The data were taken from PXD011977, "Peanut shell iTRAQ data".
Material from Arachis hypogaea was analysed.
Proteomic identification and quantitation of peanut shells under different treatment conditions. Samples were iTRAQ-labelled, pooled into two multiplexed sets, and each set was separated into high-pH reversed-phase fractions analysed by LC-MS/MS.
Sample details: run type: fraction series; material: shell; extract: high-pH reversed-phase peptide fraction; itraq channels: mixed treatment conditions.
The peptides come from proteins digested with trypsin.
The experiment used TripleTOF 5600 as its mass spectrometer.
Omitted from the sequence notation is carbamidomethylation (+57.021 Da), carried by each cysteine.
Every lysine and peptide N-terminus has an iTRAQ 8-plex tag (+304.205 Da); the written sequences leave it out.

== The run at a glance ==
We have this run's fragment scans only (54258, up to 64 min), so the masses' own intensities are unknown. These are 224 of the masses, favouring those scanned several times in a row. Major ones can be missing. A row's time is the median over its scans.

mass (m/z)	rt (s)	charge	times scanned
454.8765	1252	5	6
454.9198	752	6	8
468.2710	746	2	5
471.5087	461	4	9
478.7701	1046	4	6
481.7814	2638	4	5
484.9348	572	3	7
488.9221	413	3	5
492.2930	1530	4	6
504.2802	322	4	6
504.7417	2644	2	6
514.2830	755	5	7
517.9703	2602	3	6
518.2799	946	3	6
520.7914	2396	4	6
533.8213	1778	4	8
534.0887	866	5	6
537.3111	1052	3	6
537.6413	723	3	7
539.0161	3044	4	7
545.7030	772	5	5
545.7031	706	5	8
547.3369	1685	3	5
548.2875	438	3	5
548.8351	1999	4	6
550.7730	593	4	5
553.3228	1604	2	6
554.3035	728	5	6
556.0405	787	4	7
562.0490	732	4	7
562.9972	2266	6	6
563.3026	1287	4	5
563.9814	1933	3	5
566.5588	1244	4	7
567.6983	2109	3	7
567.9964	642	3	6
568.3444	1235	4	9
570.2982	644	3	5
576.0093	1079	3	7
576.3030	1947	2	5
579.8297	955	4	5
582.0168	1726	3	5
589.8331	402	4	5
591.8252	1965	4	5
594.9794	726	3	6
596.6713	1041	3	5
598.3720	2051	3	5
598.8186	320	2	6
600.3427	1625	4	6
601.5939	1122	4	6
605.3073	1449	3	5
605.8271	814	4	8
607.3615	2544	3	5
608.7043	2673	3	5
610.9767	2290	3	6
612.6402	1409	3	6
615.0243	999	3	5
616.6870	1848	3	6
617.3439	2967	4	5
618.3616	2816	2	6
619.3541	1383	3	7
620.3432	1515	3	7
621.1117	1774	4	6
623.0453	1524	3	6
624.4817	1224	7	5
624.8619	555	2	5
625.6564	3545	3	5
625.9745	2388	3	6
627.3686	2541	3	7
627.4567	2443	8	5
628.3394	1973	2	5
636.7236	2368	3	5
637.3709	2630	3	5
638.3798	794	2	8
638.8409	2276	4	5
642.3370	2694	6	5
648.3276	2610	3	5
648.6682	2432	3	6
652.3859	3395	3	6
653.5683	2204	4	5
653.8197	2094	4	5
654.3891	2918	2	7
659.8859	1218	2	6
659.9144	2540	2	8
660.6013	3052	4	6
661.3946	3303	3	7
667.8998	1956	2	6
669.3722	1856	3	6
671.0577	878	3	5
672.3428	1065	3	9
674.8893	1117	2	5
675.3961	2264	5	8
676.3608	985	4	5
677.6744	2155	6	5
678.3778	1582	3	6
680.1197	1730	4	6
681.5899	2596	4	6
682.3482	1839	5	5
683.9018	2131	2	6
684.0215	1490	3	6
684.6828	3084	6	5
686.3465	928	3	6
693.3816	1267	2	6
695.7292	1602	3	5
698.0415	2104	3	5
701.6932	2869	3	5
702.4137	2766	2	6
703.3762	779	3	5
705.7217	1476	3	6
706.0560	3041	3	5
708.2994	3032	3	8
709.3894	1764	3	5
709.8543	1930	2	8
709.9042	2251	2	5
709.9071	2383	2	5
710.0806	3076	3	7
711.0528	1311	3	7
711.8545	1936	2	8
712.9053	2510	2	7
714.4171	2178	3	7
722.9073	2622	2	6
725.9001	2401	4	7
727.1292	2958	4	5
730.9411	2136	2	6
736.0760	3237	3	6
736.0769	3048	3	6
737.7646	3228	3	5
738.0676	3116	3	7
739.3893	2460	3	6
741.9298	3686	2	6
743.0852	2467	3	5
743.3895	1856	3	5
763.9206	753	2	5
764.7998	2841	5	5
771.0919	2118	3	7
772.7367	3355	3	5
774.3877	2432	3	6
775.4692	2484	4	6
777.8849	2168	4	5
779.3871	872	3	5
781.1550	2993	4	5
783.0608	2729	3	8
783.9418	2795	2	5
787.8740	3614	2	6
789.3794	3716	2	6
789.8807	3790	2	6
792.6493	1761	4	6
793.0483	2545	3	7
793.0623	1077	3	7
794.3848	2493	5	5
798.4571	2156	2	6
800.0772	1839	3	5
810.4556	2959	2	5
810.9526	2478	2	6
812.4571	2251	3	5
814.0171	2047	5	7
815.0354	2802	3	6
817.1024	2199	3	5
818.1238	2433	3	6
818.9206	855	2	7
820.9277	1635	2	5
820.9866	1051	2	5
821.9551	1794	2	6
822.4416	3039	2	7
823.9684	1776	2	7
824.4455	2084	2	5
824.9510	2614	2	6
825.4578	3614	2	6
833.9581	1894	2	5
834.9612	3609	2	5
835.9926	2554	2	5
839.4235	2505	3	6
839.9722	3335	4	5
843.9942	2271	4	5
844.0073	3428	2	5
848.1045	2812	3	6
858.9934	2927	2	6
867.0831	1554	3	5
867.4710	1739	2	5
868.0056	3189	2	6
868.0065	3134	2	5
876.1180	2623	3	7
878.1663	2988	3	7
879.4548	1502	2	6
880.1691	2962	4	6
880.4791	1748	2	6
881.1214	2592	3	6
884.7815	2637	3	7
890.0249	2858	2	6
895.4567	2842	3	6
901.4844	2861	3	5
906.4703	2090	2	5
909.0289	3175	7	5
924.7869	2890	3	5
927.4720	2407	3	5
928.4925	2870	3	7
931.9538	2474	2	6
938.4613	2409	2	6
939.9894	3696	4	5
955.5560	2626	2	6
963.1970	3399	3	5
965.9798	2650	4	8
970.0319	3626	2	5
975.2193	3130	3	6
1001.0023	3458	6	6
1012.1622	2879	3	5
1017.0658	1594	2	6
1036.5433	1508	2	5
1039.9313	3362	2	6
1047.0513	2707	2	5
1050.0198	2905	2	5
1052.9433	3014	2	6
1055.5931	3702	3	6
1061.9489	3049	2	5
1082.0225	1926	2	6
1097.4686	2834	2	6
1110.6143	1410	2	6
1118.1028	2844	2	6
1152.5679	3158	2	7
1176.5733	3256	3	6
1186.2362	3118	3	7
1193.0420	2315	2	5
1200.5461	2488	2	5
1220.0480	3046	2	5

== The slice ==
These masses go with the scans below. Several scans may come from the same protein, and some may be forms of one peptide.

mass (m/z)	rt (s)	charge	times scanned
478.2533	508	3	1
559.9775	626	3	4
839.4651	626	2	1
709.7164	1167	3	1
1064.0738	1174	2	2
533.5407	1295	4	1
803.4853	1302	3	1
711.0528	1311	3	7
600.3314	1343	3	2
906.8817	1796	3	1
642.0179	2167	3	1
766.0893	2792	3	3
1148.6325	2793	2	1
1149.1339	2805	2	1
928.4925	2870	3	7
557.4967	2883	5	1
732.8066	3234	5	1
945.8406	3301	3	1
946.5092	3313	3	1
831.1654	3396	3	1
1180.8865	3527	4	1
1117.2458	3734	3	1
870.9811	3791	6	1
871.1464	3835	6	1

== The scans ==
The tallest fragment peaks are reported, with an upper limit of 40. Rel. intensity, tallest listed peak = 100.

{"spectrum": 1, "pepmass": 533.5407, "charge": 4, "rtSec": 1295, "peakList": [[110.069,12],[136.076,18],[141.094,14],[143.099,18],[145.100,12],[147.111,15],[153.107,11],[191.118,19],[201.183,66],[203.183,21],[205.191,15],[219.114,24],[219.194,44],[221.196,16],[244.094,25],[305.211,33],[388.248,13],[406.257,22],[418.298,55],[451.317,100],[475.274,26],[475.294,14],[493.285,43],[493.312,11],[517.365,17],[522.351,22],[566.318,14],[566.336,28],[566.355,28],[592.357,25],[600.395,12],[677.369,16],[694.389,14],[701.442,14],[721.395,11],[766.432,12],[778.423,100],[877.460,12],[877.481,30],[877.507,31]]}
Identified fragments:
* 451.32 = y1
* 566.34 = y2
* 694.39 = y3
* 677.37 = y10++
* 406.26 = b1
* 493.29 = b2
* 592.36 = b3
* 721.40 = b4
* 778.42 = b5
* 877.48 = b6
* 475.27 = b2-H2O
* 305.21 = whole tag
Top hit: TSVEGVFAAGDVQDK - near certain
Protein: Thioredoxin reductase (Ahy_Scaffold1g107240, A0A444WV29)

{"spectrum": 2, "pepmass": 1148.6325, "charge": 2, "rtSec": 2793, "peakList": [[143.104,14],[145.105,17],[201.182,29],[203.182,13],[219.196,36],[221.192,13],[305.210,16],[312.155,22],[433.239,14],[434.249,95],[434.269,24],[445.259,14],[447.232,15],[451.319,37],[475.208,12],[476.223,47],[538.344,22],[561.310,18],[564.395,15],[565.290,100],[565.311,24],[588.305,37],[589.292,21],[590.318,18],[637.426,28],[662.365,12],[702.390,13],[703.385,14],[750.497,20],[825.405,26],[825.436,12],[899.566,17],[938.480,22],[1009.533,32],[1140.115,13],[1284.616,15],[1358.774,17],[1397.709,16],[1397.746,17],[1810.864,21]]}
Identified fragments:
* 451.32 = y1
* 538.34 = y2
* 637.43 = y3
* 899.57 = y5
* 1358.77 = y10
* 434.25 = b1
* 565.29 = b2
* 825.41 = b4
* 938.48 = b5
* 1009.53 = b6
* 1284.62 = b9
* 1397.71 = b10
* 1140.12 = p-NH3++
* 305.21 = whole tag
Top hit: EMPYIASMGIYVVSK - near certain
Protein: Glucose-1-phosphate adenylyltransferase (Ahy_B07g088868, A0A444YFQ5)

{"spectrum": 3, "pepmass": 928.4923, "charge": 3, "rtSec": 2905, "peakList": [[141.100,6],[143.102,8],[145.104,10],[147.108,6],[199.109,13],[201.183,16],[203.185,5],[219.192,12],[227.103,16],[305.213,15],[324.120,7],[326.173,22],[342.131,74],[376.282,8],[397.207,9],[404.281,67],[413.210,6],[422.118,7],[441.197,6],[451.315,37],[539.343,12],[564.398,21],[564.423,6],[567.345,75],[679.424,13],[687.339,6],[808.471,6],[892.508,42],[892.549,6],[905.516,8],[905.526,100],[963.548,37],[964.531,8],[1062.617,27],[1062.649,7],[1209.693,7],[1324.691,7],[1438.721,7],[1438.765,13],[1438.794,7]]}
Identified fragments:
* 451.32 = y1
* 564.40 = y2
* 679.42 = y3
* 808.47 = y4
* 905.53 = y5
* 404.28 = b1
* 567.35 = b2
* 892.51 = b5
* 963.55 = b6
* 1062.62 = b7
* 1209.69 = b8
* 1324.69 = b9
* 1438.77 = b10
* 376.28 = a1
* 539.34 = a2
* 199.11 = PE-CO internal
* 227.10 = PE internal
* 324.12 = PED-H2O internal
* 326.17 = PLD internal
* 342.13 = PED internal
* 397.21 = PLDA internal
* 441.20 = PEDV internal
* 305.21 = whole tag
Top hit: VYPLDAVFDNPEDVPEDIK - near certain
Protein: Enoyl-[acyl-carrier-protein] reductase [NADH], chloroplastic (ENR1-3, D8KXZ8)

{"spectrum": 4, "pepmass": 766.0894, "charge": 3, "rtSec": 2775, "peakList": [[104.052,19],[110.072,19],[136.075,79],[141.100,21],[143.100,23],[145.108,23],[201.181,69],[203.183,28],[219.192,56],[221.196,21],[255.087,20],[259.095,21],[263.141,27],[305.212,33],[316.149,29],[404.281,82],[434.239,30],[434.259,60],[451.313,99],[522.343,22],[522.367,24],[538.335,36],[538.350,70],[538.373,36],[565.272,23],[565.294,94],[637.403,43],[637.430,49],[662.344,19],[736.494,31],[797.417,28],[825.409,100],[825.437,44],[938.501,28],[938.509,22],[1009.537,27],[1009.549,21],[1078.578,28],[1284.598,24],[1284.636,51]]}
Same neutral mass as scan 2, at another charge and at about the same time. Shared peaks include scan 2's b2, b4, b5, b6, b9, y1, y2 and y3.
Identified fragments:
* 451.31 = y1
* 538.35 = y2
* 637.43 = y3
* 736.49 = y4
* 434.26 = b1
* 565.29 = b2
* 662.34 = b3
* 825.41 = b4
* 938.50 = b5
* 1009.54 = b6
* 1284.64 = b9
* 797.42 = a4
* 263.14 = YV internal
* 104.05 = M immonium
* 136.08 = Y immonium
* 305.21 = whole tag
Top hit: EMPYIASMGIYVVSK - near certain
Protein: Glucose-1-phosphate adenylyltransferase (Ahy_B07g088868, A0A444YFQ5)

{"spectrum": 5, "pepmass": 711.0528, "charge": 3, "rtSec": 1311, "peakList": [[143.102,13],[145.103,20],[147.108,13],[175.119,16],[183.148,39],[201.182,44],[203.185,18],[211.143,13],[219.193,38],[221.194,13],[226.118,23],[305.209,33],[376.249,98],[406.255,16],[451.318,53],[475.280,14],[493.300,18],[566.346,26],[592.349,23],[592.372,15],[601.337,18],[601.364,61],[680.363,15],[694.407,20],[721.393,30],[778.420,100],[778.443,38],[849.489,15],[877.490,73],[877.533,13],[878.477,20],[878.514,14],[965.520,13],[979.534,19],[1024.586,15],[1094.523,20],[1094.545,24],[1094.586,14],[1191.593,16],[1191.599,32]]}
Same neutral mass as scan 1, in a different charge state and at about the same time. The peaks in common include that scan's b1, b3, b4, b5, b6, y1 and y2.
Identified fragments:
* 451.32 = y1
* 566.35 = y2
* 694.41 = y3
* 965.52 = y6
* 406.26 = b1
* 493.30 = b2
* 592.35 = b3
* 721.39 = b4
* 778.42 = b5
* 877.49 = b6
* 475.28 = b2-H2O
Top hit: TSVEGVFAAGDVQDK - near certain
Protein: Thioredoxin reductase (Ahy_Scaffold1g107240, A0A444WV29)

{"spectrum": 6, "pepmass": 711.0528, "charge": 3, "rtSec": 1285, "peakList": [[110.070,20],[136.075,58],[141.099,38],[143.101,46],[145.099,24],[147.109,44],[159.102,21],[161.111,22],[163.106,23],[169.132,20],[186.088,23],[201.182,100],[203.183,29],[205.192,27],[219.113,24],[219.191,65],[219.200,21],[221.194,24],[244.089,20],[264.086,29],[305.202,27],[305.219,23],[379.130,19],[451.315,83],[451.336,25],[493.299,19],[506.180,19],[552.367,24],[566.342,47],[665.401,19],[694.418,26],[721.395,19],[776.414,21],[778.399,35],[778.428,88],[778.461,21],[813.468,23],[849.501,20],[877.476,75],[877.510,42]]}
Same precursor as scan 5 and at about the same time. Shared peaks include scan 5's b2, b4, b5, b6, y1 and y2.
Identified fragments:
* 451.32 = y1
* 566.34 = y2
* 493.30 = b2
* 721.40 = b4
* 778.43 = b5
* 877.51 = b6
* 849.50 = a6
Top hit: TSVEGVFAAGDVQDK - very likely
Protein: Thioredoxin reductase (Ahy_Scaffold1g107240, A0A444WV29)

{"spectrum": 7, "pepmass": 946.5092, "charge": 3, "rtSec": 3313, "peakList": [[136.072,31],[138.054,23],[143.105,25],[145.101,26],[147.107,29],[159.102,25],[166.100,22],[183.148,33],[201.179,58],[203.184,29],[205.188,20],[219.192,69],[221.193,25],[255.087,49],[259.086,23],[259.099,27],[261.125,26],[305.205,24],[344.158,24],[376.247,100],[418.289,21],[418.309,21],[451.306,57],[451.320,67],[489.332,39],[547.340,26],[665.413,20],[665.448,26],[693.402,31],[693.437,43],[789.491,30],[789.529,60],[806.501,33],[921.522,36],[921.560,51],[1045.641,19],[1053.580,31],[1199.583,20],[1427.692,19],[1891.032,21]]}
Identified fragments:
* 451.32 = y1
* 789.53 = y4
* 1045.64 = y7
* 376.25 = b1
* 489.33 = b2
* 693.44 = b4
* 806.50 = b5
* 921.52 = b6
Top hit: AIGFIDM[+15.9949]MIDYSIANAPLQK selected as M+2 - toss-up; else AIGFIDMM[+15.9949]IDYSIANAPLQK selected as M+2 - long shot
Protein: Enoyl-[acyl-carrier-protein] reductase [NADH], chloroplastic (ENR1-3, D8KXZ8), if the peptide is right

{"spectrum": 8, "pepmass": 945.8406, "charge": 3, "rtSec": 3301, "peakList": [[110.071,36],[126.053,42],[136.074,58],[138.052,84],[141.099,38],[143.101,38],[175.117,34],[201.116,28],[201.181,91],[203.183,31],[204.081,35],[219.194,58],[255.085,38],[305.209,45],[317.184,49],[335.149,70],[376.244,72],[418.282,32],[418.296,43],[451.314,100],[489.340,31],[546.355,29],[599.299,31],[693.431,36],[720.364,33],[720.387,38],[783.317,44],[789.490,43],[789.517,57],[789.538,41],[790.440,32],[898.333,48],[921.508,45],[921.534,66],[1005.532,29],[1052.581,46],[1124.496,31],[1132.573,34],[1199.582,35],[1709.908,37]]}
Identified fragments:
* 451.31 = y1
* 789.52 = y4
* 376.24 = b1
* 489.34 = b2
* 546.36 = b3
* 693.43 = b4
* 921.53 = b6
* 1052.58 = b7
* 136.07 = Y immonium
Top hit: AIGFIDMM[+15.9949]IDYSIANAPLQK - very likely
Protein: Enoyl-[acyl-carrier-protein] reductase [NADH], chloroplastic (ENR1-3, D8KXZ8)

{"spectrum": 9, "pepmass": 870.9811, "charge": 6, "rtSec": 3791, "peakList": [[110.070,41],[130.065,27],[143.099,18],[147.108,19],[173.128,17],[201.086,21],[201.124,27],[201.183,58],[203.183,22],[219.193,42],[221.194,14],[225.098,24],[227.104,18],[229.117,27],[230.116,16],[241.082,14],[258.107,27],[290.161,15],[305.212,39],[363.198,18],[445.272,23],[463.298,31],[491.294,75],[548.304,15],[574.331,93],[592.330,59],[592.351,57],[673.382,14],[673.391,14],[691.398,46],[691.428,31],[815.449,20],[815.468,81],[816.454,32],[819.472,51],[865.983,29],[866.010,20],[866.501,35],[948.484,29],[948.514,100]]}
Identified fragments:
* 363.20 = y3
* 815.47 = y7
* 866.01 = y13++
* 491.29 = b1
* 592.33 = b2
* 691.40 = b3
* 819.47 = b4
* 948.51 = b5
* 574.33 = b2-H2O
* 673.39 = b3-H2O
* 463.30 = a1
* 173.13 = TV-CO internal
* 201.09 = AE internal
* 201.12 = TV internal
* 225.10 = HS internal
* 227.10 = PE internal
* 230.12 = QE-CO internal
* 258.11 = QE internal
* 110.07 = H immonium
* 305.21 = whole tag
Top hit: WTVQEVAESVKEDFGTIDILVHSLANGPEVTKPLLETSR - toss-up
Protein: Enoyl-[acyl-carrier-protein] reductase [NADH], chloroplastic (ENR1-3, D8KXZ8), if the peptide is right

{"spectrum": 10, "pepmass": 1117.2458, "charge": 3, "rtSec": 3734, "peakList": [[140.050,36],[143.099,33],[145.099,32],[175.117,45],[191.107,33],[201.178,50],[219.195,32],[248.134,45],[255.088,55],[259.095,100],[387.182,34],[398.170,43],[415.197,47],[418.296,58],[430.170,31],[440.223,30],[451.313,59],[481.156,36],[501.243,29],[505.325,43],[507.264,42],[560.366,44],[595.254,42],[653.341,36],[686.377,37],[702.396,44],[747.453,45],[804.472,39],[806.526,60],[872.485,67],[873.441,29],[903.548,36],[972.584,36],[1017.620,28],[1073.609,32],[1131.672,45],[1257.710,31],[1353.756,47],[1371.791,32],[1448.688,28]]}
Identified fragments: none
Top hit: unknown

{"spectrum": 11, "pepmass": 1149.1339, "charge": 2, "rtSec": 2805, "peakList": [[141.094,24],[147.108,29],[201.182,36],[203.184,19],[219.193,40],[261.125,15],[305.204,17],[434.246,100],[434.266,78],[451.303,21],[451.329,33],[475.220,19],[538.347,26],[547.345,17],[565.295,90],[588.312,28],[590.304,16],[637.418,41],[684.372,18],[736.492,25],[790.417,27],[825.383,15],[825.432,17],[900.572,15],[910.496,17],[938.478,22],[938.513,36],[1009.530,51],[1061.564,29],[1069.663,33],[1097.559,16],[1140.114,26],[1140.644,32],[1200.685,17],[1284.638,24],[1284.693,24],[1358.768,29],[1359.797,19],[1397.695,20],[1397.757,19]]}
Identified fragments:
* 538.35 = y2
* 637.42 = y3
* 736.49 = y4
* 1069.66 = y7
* 1200.69 = y8
* 1358.77 = y10
* 565.30 = b2
* 938.51 = b5
* 1009.53 = b6
* 1284.64 = b9
* 1397.70 = b10
* 910.50 = a5
* 1140.11 = p-NH3++
Top hit: EMPYIASMGIYVVSK selected as M+1 - near certain
Protein: Glucose-1-phosphate adenylyltransferase (Ahy_B07g088868, A0A444YFQ5)

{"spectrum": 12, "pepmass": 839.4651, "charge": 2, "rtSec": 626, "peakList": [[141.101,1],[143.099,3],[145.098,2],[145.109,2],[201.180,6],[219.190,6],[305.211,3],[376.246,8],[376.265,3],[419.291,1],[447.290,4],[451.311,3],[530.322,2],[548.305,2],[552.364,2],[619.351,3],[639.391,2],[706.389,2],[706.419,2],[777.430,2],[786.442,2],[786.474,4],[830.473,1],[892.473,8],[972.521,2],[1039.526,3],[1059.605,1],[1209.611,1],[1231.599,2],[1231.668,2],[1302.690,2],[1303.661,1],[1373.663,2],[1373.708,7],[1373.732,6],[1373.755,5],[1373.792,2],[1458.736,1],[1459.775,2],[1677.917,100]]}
Identified fragments:
* 451.31 = y1
* 552.36 = y2
* 639.39 = y3
* 786.47 = y4
* 972.52 = y6
* 1231.67 = y9
* 1302.69 = y10
* 376.25 = b1
* 447.29 = b2
* 706.39 = b5
* 777.43 = b6
* 892.47 = b7
* 1039.53 = b8
* 530.32 = b3-H2O
* 1209.61 = b10-H2O
* 419.29 = a2
* 830.47 = p-H2O++
* 1677.92 = p
* 305.21 = whole tag
Top hit: AATASADFSTK - near certain
Protein: Serine-threonine kinase receptor-associated protein (Ahy_A01g000403, A0A444WXJ6)

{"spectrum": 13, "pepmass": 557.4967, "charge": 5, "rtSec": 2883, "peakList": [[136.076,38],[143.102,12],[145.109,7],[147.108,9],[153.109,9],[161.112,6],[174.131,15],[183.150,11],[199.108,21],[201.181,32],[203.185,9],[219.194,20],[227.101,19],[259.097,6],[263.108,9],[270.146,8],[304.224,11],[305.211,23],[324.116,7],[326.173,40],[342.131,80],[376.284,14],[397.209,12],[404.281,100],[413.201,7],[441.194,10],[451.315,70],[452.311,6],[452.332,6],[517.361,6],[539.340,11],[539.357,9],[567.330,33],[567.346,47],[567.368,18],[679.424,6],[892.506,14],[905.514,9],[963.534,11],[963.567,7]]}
The same neutral mass as scan 3, in a different charge state and at about the same time. Shared peaks include scan 3's b1, b2, b5, b6, y1, y3 and y5.
Identified fragments:
* 451.32 = y1
* 679.42 = y3
* 905.51 = y5
* 404.28 = b1
* 567.35 = b2
* 892.51 = b5
* 963.53 = b6
* 376.28 = a1
* 539.36 = a2
* 199.11 = PE-CO internal
* 227.10 = PE internal
* 441.19 = PEDV internal
* 136.08 = Y immonium
* 305.21 = whole tag
Top hit: VYPLDAVFDNPEDVPEDIK - very likely
Protein: Enoyl-[acyl-carrier-protein] reductase [NADH], chloroplastic (ENR1-3, D8KXZ8)

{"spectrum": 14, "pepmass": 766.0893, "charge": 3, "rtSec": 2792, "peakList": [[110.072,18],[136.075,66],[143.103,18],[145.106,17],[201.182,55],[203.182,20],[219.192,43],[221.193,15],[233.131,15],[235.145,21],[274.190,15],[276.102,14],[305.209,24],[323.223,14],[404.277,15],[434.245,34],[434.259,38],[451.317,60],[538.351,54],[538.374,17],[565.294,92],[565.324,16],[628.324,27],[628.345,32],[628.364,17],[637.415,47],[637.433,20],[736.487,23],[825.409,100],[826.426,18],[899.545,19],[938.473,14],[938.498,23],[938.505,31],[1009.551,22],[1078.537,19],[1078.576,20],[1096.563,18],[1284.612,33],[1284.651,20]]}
The same precursor as scan 4 and at about the same time. The peaks in common include that scan's b4, b5, b6, b9, y1, y2, y3 and y4.
Identified fragments:
* 451.32 = y1
* 538.35 = y2
* 637.42 = y3
* 736.49 = y4
* 899.55 = y5
* 434.26 = b1
* 565.29 = b2
* 825.41 = b4
* 938.50 = b5
* 1009.55 = b6
* 1096.56 = b7
* 1284.61 = b9
* 1078.54 = b7-H2O
* 276.10 = SMG internal
* 136.08 = Y immonium
Top hit: EMPYIASMGIYVVSK - near certain
Protein: Glucose-1-phosphate adenylyltransferase (Ahy_B07g088868, A0A444YFQ5)

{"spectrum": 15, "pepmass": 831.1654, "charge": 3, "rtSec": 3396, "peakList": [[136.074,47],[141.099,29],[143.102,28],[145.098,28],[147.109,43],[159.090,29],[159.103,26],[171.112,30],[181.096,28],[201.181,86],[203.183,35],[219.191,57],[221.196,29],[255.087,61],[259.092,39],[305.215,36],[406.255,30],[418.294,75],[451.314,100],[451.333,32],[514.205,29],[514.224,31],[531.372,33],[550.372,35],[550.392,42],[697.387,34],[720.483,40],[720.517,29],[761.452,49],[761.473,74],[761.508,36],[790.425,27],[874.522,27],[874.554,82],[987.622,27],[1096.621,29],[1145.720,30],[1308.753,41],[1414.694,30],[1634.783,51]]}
Identified fragments:
* 451.31 = y1
* 550.39 = y2
* 720.48 = y4
* 418.29 = b1
* 531.37 = b2
* 761.47 = b4
* 874.55 = b5
* 987.62 = b6
* 1145.72 = b8
Top hit: LLTELLGTPTEADLGLVK - near certain
Protein: mitogen-activated protein kinase (Ahy_B03g068469, A0A445A9S8)

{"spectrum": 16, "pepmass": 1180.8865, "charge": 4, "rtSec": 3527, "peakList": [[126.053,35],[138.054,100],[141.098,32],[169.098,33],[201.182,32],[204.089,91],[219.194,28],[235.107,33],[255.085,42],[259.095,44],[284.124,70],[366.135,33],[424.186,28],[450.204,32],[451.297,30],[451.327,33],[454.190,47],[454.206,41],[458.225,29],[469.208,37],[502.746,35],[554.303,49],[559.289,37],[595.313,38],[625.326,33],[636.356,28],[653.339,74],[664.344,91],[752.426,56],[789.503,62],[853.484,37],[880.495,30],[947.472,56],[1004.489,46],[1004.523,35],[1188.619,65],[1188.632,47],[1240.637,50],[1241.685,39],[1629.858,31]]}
Identified fragments:
* 451.33 = y1
* 789.50 = y5
* 752.43 = b5
* 880.50 = b7
* 1188.63 = y20-NH3++
Top hit: GGYAVGAFNVYNLEGVEAVISAAEEEQSPAILQIHPGALK - toss-up
Protein: Ketose-bisphosphate aldolase class-II family protein (DS421_19g645800, A0A6B9V6H0), if the peptide is right

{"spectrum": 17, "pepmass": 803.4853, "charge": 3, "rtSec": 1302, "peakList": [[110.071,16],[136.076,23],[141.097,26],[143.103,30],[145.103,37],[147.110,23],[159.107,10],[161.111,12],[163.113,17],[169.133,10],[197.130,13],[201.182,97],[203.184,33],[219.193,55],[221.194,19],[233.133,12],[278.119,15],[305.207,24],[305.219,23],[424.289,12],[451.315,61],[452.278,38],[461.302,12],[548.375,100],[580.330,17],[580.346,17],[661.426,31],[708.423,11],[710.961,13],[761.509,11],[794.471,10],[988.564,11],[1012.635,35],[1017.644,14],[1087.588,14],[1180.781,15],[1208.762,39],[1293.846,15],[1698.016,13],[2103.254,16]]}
Identified fragments:
* 451.32 = y1
* 548.38 = y2
* 1087.59 = y6
* 452.28 = b1
* 580.35 = b2
* 1012.64 = b3
* 1208.76 = b5
* 661.43 = b6++
* 710.96 = b7++
* 1698.02 = b9
* 424.29 = a1
* 136.08 = Y immonium
Top hit: FQKPVIVYNYPK - near certain
Protein: asparagine--tRNA ligase (Ahy_B05g074639, A0A444YZE4)

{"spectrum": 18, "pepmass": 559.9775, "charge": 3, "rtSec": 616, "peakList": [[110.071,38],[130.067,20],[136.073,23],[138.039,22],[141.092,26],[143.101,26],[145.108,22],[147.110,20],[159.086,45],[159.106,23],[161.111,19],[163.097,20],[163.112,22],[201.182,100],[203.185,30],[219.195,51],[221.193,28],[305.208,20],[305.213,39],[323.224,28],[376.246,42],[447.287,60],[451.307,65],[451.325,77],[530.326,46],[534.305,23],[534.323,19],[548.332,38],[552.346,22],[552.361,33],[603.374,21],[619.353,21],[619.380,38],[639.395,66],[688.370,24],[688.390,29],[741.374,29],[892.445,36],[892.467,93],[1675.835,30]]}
The same neutral mass as scan 12, at another charge and at about the same time. Shared peaks include scan 12's b1, b2, b7, y2 and y3.
Identified fragments:
* 451.33 = y1
* 552.36 = y2
* 639.40 = y3
* 376.25 = b1
* 447.29 = b2
* 548.33 = b3
* 619.38 = b4
* 892.47 = b7
* 530.33 = b3-H2O
* 688.39 = b5-H2O
* 305.21 = whole tag
Top hit: AATASADFSTK - near certain
Protein: Serine-threonine kinase receptor-associated protein (Ahy_A01g000403, A0A444WXJ6)

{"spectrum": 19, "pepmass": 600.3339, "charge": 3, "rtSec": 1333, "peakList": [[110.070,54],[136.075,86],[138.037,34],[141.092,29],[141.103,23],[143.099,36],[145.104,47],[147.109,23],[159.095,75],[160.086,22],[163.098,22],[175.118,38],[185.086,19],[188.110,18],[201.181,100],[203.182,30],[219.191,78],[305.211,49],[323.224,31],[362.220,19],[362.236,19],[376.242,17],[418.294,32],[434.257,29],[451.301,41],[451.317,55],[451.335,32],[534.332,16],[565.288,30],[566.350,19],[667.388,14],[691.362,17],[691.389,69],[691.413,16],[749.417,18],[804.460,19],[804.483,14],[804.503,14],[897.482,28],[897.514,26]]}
Identified fragments:
* 451.32 = y1
* 667.39 = y3
* 434.26 = y5++
* 305.21 = whole tag
Top hit: NGPNTGSSIESK - long shot
Protein: Glycosyltransferase (Ahy_B04g073374, A0A444ZQ88), if the peptide is right

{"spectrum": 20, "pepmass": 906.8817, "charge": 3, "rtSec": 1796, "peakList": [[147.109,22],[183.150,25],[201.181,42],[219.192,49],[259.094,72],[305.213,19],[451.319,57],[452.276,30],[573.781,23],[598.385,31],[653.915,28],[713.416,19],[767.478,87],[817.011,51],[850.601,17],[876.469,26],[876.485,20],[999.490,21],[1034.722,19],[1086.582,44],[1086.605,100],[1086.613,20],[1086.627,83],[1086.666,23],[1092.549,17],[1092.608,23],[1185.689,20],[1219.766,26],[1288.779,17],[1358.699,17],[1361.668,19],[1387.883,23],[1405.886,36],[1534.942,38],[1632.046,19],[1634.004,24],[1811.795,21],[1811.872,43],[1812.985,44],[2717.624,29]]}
Identified fragments:
* 451.32 = y1
* 598.39 = y2
* 713.42 = y3
* 876.47 = y4
* 1086.61 = y6
* 1185.69 = y7
* 850.60 = b2
* 1034.72 = b4
* 653.92 = b7++
* 1405.89 = b8
* 767.48 = b9++
* 817.01 = b10++
* 1387.88 = b8-H2O
* 305.21 = whole tag
Top hit: KLIAGQSVQVPIYDFK - near certain
Protein: Uridine kinase (Ahy_B06g084787, A0A444YSR8)

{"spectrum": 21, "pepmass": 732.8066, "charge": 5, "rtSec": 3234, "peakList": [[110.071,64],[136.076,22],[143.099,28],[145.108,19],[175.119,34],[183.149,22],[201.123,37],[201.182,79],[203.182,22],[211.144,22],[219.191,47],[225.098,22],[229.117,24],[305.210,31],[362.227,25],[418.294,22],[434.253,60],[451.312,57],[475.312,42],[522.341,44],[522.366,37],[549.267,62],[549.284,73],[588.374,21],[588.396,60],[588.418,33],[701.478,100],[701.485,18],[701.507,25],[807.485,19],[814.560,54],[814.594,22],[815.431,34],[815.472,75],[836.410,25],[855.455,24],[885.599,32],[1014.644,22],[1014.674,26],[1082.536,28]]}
Identified fragments:
* 175.12 = y1
* 815.47 = y7
* 434.25 = b1
* 549.28 = b2
* 1082.54 = b7
* 836.41 = b5-H2O
* 110.07 = H immonium
Top hit: EDFGTIDILVHSLANGPEVTKPLLETSR - toss-up
Protein: Enoyl-[acyl-carrier-protein] reductase [NADH], chloroplastic (ENR1-3, D8KXZ8), if the peptide is right

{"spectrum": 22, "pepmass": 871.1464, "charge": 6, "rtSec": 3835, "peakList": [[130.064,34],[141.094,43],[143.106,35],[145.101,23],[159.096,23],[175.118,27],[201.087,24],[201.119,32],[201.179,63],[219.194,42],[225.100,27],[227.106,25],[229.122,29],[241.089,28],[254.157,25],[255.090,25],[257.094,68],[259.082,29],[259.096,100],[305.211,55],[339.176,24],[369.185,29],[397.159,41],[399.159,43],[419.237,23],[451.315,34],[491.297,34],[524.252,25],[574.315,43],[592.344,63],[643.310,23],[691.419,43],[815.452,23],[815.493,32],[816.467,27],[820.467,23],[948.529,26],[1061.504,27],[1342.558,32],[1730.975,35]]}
Identified fragments:
* 175.12 = y1
* 815.45 = y7
* 1730.98 = y13
* 491.30 = b1
* 592.34 = b2
* 691.42 = b3
* 305.21 = whole tag
Top hit: WTVQEVAESVKEDFGTIDILVHSLAN[+0.9840]GPEVTKPLLETSR - toss-up; else WTVQEVAESVKEDFGTIDILVHSLANGPEVTKPLLETSR selected as M+1 - long shot
Protein: Enoyl-[acyl-carrier-protein] reductase [NADH], chloroplastic (ENR1-3, D8KXZ8), if the peptide is right

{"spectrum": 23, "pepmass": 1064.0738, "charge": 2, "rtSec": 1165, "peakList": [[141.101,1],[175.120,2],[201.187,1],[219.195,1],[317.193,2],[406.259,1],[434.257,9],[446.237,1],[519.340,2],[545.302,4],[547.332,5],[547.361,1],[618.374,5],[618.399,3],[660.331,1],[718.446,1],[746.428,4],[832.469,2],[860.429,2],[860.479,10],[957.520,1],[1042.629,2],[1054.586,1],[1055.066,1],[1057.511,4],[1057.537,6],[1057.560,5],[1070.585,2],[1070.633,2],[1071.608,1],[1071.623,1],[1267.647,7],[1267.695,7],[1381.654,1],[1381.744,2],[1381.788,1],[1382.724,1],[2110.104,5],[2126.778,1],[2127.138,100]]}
Identified fragments:
* 175.12 = y1
* 317.19 = y3
* 446.24 = y4
* 545.30 = y5
* 660.33 = y6
* 1057.54 = y10
* 1267.65 = y12
* 434.26 = b1
* 547.33 = b2
* 618.37 = b3
* 746.43 = b4
* 860.48 = b5
* 957.52 = b6
* 1070.63 = b7
* 406.26 = a1
* 519.34 = a2
* 1055.07 = p-H2O++
* 2127.14 = p
Top hit: ELAQNPLPTQADVEAAR - near certain
Protein: a variant or close relative of asparagine--tRNA ligase (Ahy_B05g074639, A0A444YZE4)

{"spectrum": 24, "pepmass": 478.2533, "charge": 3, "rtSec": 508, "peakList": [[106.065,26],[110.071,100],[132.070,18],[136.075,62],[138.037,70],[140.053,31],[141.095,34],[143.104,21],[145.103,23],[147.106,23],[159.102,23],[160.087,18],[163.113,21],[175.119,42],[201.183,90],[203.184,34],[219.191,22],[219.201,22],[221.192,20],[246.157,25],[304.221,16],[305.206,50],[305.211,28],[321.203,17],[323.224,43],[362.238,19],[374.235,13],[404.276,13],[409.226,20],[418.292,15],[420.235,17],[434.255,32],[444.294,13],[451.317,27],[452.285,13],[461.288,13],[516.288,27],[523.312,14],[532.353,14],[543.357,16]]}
Identified fragments:
* 175.12 = y1
* 409.23 = y3
* 543.36 = b2-NH3
* 136.08 = Y immonium
* 305.21 = whole tag
Top hit: RVYADDSFR - toss-up
Protein: Uncharacterized protein (Ahy_B06g086102, A0A444YWP8), if the peptide is right

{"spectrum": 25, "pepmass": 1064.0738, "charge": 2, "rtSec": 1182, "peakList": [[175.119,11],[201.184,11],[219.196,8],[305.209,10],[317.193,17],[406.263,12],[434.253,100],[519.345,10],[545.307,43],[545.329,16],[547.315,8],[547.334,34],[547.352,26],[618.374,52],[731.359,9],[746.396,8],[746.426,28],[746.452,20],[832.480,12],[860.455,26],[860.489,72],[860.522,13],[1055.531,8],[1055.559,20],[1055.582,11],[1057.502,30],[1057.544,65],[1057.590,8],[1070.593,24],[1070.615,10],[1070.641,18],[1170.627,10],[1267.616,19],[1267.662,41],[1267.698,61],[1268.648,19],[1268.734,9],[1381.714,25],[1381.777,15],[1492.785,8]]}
Same precursor as scan 23 and at about the same time. The peaks in common include scan 23's b4, b5, b7, y1, y3, y5, y10 and y12.
Identified fragments:
* 175.12 = y1
* 317.19 = y3
* 545.31 = y5
* 731.36 = y7
* 1057.54 = y10
* 1170.63 = y11
* 1267.66 = y12
* 1381.71 = y13
* 434.25 = b1
* 547.33 = b2
* 618.37 = b3
* 746.43 = b4
* 860.49 = b5
* 1070.62 = b7
* 1268.73 = b9
* 746.40 = y14-H2O++
* 406.26 = a1
* 519.35 = a2
* 832.48 = a5
* 1055.56 = p-NH3++
Top hit: ELAQNPLPTQADVEAAR - near certain
Protein: a variant or close relative of asparagine--tRNA ligase (Ahy_B05g074639, A0A444YZE4)

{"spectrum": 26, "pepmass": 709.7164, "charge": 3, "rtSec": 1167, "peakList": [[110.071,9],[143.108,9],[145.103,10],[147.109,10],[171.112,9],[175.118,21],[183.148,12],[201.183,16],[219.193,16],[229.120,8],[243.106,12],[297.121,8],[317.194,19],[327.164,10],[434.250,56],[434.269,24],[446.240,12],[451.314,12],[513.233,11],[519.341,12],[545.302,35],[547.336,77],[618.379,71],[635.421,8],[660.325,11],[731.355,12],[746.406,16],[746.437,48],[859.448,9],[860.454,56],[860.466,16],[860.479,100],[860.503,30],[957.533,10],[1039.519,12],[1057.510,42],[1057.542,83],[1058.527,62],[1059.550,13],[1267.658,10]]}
Same neutral mass as scan 23, in a different charge state and at about the same time. Shared peaks include that scan's b6, y1, y3, y4, y5, y6, y10 and y12.
Identified fragments:
* 175.12 = y1
* 317.19 = y3
* 446.24 = y4
* 545.30 = y5
* 660.33 = y6
* 731.36 = y7
* 1057.54 = y10
* 1267.66 = y12
* 434.25 = b1
* 547.34 = b2
* 618.38 = b3
* 746.44 = b4
* 860.48 = b5
* 957.53 = b6
* 1039.52 = y10-H2O
* 519.34 = a2
* 327.16 = PTQ internal
* 513.23 = PTQAD internal
Top hit: ELAQNPLPTQADVEAAR - near certain
Protein: a variant or close relative of asparagine--tRNA ligase (Ahy_B05g074639, A0A444YZE4)

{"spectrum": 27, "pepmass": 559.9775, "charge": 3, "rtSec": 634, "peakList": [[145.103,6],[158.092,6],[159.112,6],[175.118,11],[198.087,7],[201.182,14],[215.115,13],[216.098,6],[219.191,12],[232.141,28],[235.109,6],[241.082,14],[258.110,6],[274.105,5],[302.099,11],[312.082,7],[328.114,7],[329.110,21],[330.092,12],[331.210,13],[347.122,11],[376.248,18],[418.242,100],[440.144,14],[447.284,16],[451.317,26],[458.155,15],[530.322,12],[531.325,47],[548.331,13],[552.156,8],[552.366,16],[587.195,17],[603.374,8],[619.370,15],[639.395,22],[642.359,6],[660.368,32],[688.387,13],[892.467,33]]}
The same precursor as scan 18 and at about the same time. Shared peaks include that scan's b1, b2, b3, b4, b7, y1, y2 and y3.
Identified fragments:
* 451.32 = y1
* 552.37 = y2
* 639.40 = y3
* 376.25 = b1
* 447.28 = b2
* 548.33 = b3
* 619.37 = b4
* 892.47 = b7
* 530.32 = b3-H2O
* 688.39 = b5-H2O
Top hit: AATASADFSTK - near certain
Protein: Serine-threonine kinase receptor-associated protein (Ahy_A01g000403, A0A444WXJ6)

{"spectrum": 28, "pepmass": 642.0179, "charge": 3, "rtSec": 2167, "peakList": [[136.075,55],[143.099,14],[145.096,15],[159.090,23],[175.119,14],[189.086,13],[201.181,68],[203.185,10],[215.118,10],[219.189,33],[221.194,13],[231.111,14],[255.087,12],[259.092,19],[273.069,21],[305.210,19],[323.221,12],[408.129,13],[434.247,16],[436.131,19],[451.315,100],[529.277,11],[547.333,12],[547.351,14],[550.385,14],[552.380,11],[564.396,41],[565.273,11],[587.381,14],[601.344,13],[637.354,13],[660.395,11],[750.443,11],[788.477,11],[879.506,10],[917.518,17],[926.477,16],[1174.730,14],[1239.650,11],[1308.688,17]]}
Identified fragments: none
Top hit: unidentified

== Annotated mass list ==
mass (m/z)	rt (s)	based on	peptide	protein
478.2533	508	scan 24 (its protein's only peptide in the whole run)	RVYADDSFR (uncertain)	Uncharacterized protein (A0A444YWP8), if the peptide is right (rests on one peptide)
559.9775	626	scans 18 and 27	AATASADFSTK	Serine-threonine kinase receptor-associated protein (A0A444WXJ6)
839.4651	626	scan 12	AATASADFSTK	Serine-threonine kinase receptor-associated protein (A0A444WXJ6)
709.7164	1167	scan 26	ELAQNPLPTQADVEAAR	a variant or close relative of asparagine--tRNA ligase (A0A444YZE4)
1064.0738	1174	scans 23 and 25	ELAQNPLPTQADVEAAR	a variant or close relative of asparagine--tRNA ligase (A0A444YZE4)
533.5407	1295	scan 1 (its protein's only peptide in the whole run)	TSVEGVFAAGDVQDK	Thioredoxin reductase (A0A444WV29) (rests on one peptide)
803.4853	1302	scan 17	FQKPVIVYNYPK	asparagine--tRNA ligase (A0A444YZE4)
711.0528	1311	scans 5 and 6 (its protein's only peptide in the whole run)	TSVEGVFAAGDVQDK	Thioredoxin reductase (A0A444WV29) (rests on one peptide)
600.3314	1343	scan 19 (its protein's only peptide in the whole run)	NGPNTGSSIESK (only a guess)	Glycosyltransferase (A0A444ZQ88), if the peptide is right (rests on one peptide)
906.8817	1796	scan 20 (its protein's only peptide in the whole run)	KLIAGQSVQVPIYDFK	Uridine kinase (A0A444YSR8) (rests on one peptide)
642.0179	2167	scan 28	unassigned	-
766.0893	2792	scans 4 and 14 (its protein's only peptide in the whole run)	EMPYIASMGIYVVSK	Glucose-1-phosphate adenylyltransferase (A0A444YFQ5) (rests on one peptide)
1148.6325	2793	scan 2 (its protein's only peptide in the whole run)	EMPYIASMGIYVVSK	Glucose-1-phosphate adenylyltransferase (A0A444YFQ5) (rests on one peptide)
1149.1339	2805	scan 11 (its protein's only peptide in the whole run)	EMPYIASMGIYVVSK selected as M+1	Glucose-1-phosphate adenylyltransferase (A0A444YFQ5) (rests on one peptide)
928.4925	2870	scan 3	VYPLDAVFDNPEDVPEDIK	ENR1-3
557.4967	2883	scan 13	VYPLDAVFDNPEDVPEDIK	ENR1-3
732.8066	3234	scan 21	EDFGTIDILVHSLANGPEVTKPLLETSR (uncertain)	ENR1-3, if the peptide is right
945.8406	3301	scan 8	AIGFIDMM[+15.9949]IDYSIANAPLQK	ENR1-3
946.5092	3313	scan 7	AIGFIDM[+15.9949]MIDYSIANAPLQK selected as M+2 (only a guess)	ENR1-3, if the peptide is right
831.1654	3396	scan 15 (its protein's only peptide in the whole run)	LLTELLGTPTEADLGLVK	mitogen-activated protein kinase (A0A445A9S8) (rests on one peptide)
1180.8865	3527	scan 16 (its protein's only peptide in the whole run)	GGYAVGAFNVYNLEGVEAVISAAEEEQSPAILQIHPGALK (uncertain)	Ketose-bisphosphate aldolase class-II family protein (A0A6B9V6H0), if the peptide is right (rests on one peptide)
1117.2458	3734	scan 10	unassigned	-
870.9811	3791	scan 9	WTVQEVAESVKEDFGTIDILVHSLANGPEVTKPLLETSR (uncertain)	ENR1-3, if the peptide is right
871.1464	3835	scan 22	WTVQEVAESVKEDFGTIDILVHSLAN[+0.9840]GPEVTKPLLETSR (only a guess)	ENR1-3, if the peptide is right

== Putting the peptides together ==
- Scans 3, 8 and 13: 2 peptides of Enoyl-[acyl-carrier-protein] reductase [NADH], chloroplastic (ENR1-3, D8KXZ8). These scans cover residues 157-175 and 315-334 of its 389 residues. Scans 7, 9, 21 and 22 may belong here too.
- Scans 17, 23, 25 and 26: 2 peptides of asparagine--tRNA ligase (Ahy_B05g074639, A0A444YZE4) or of its close relatives.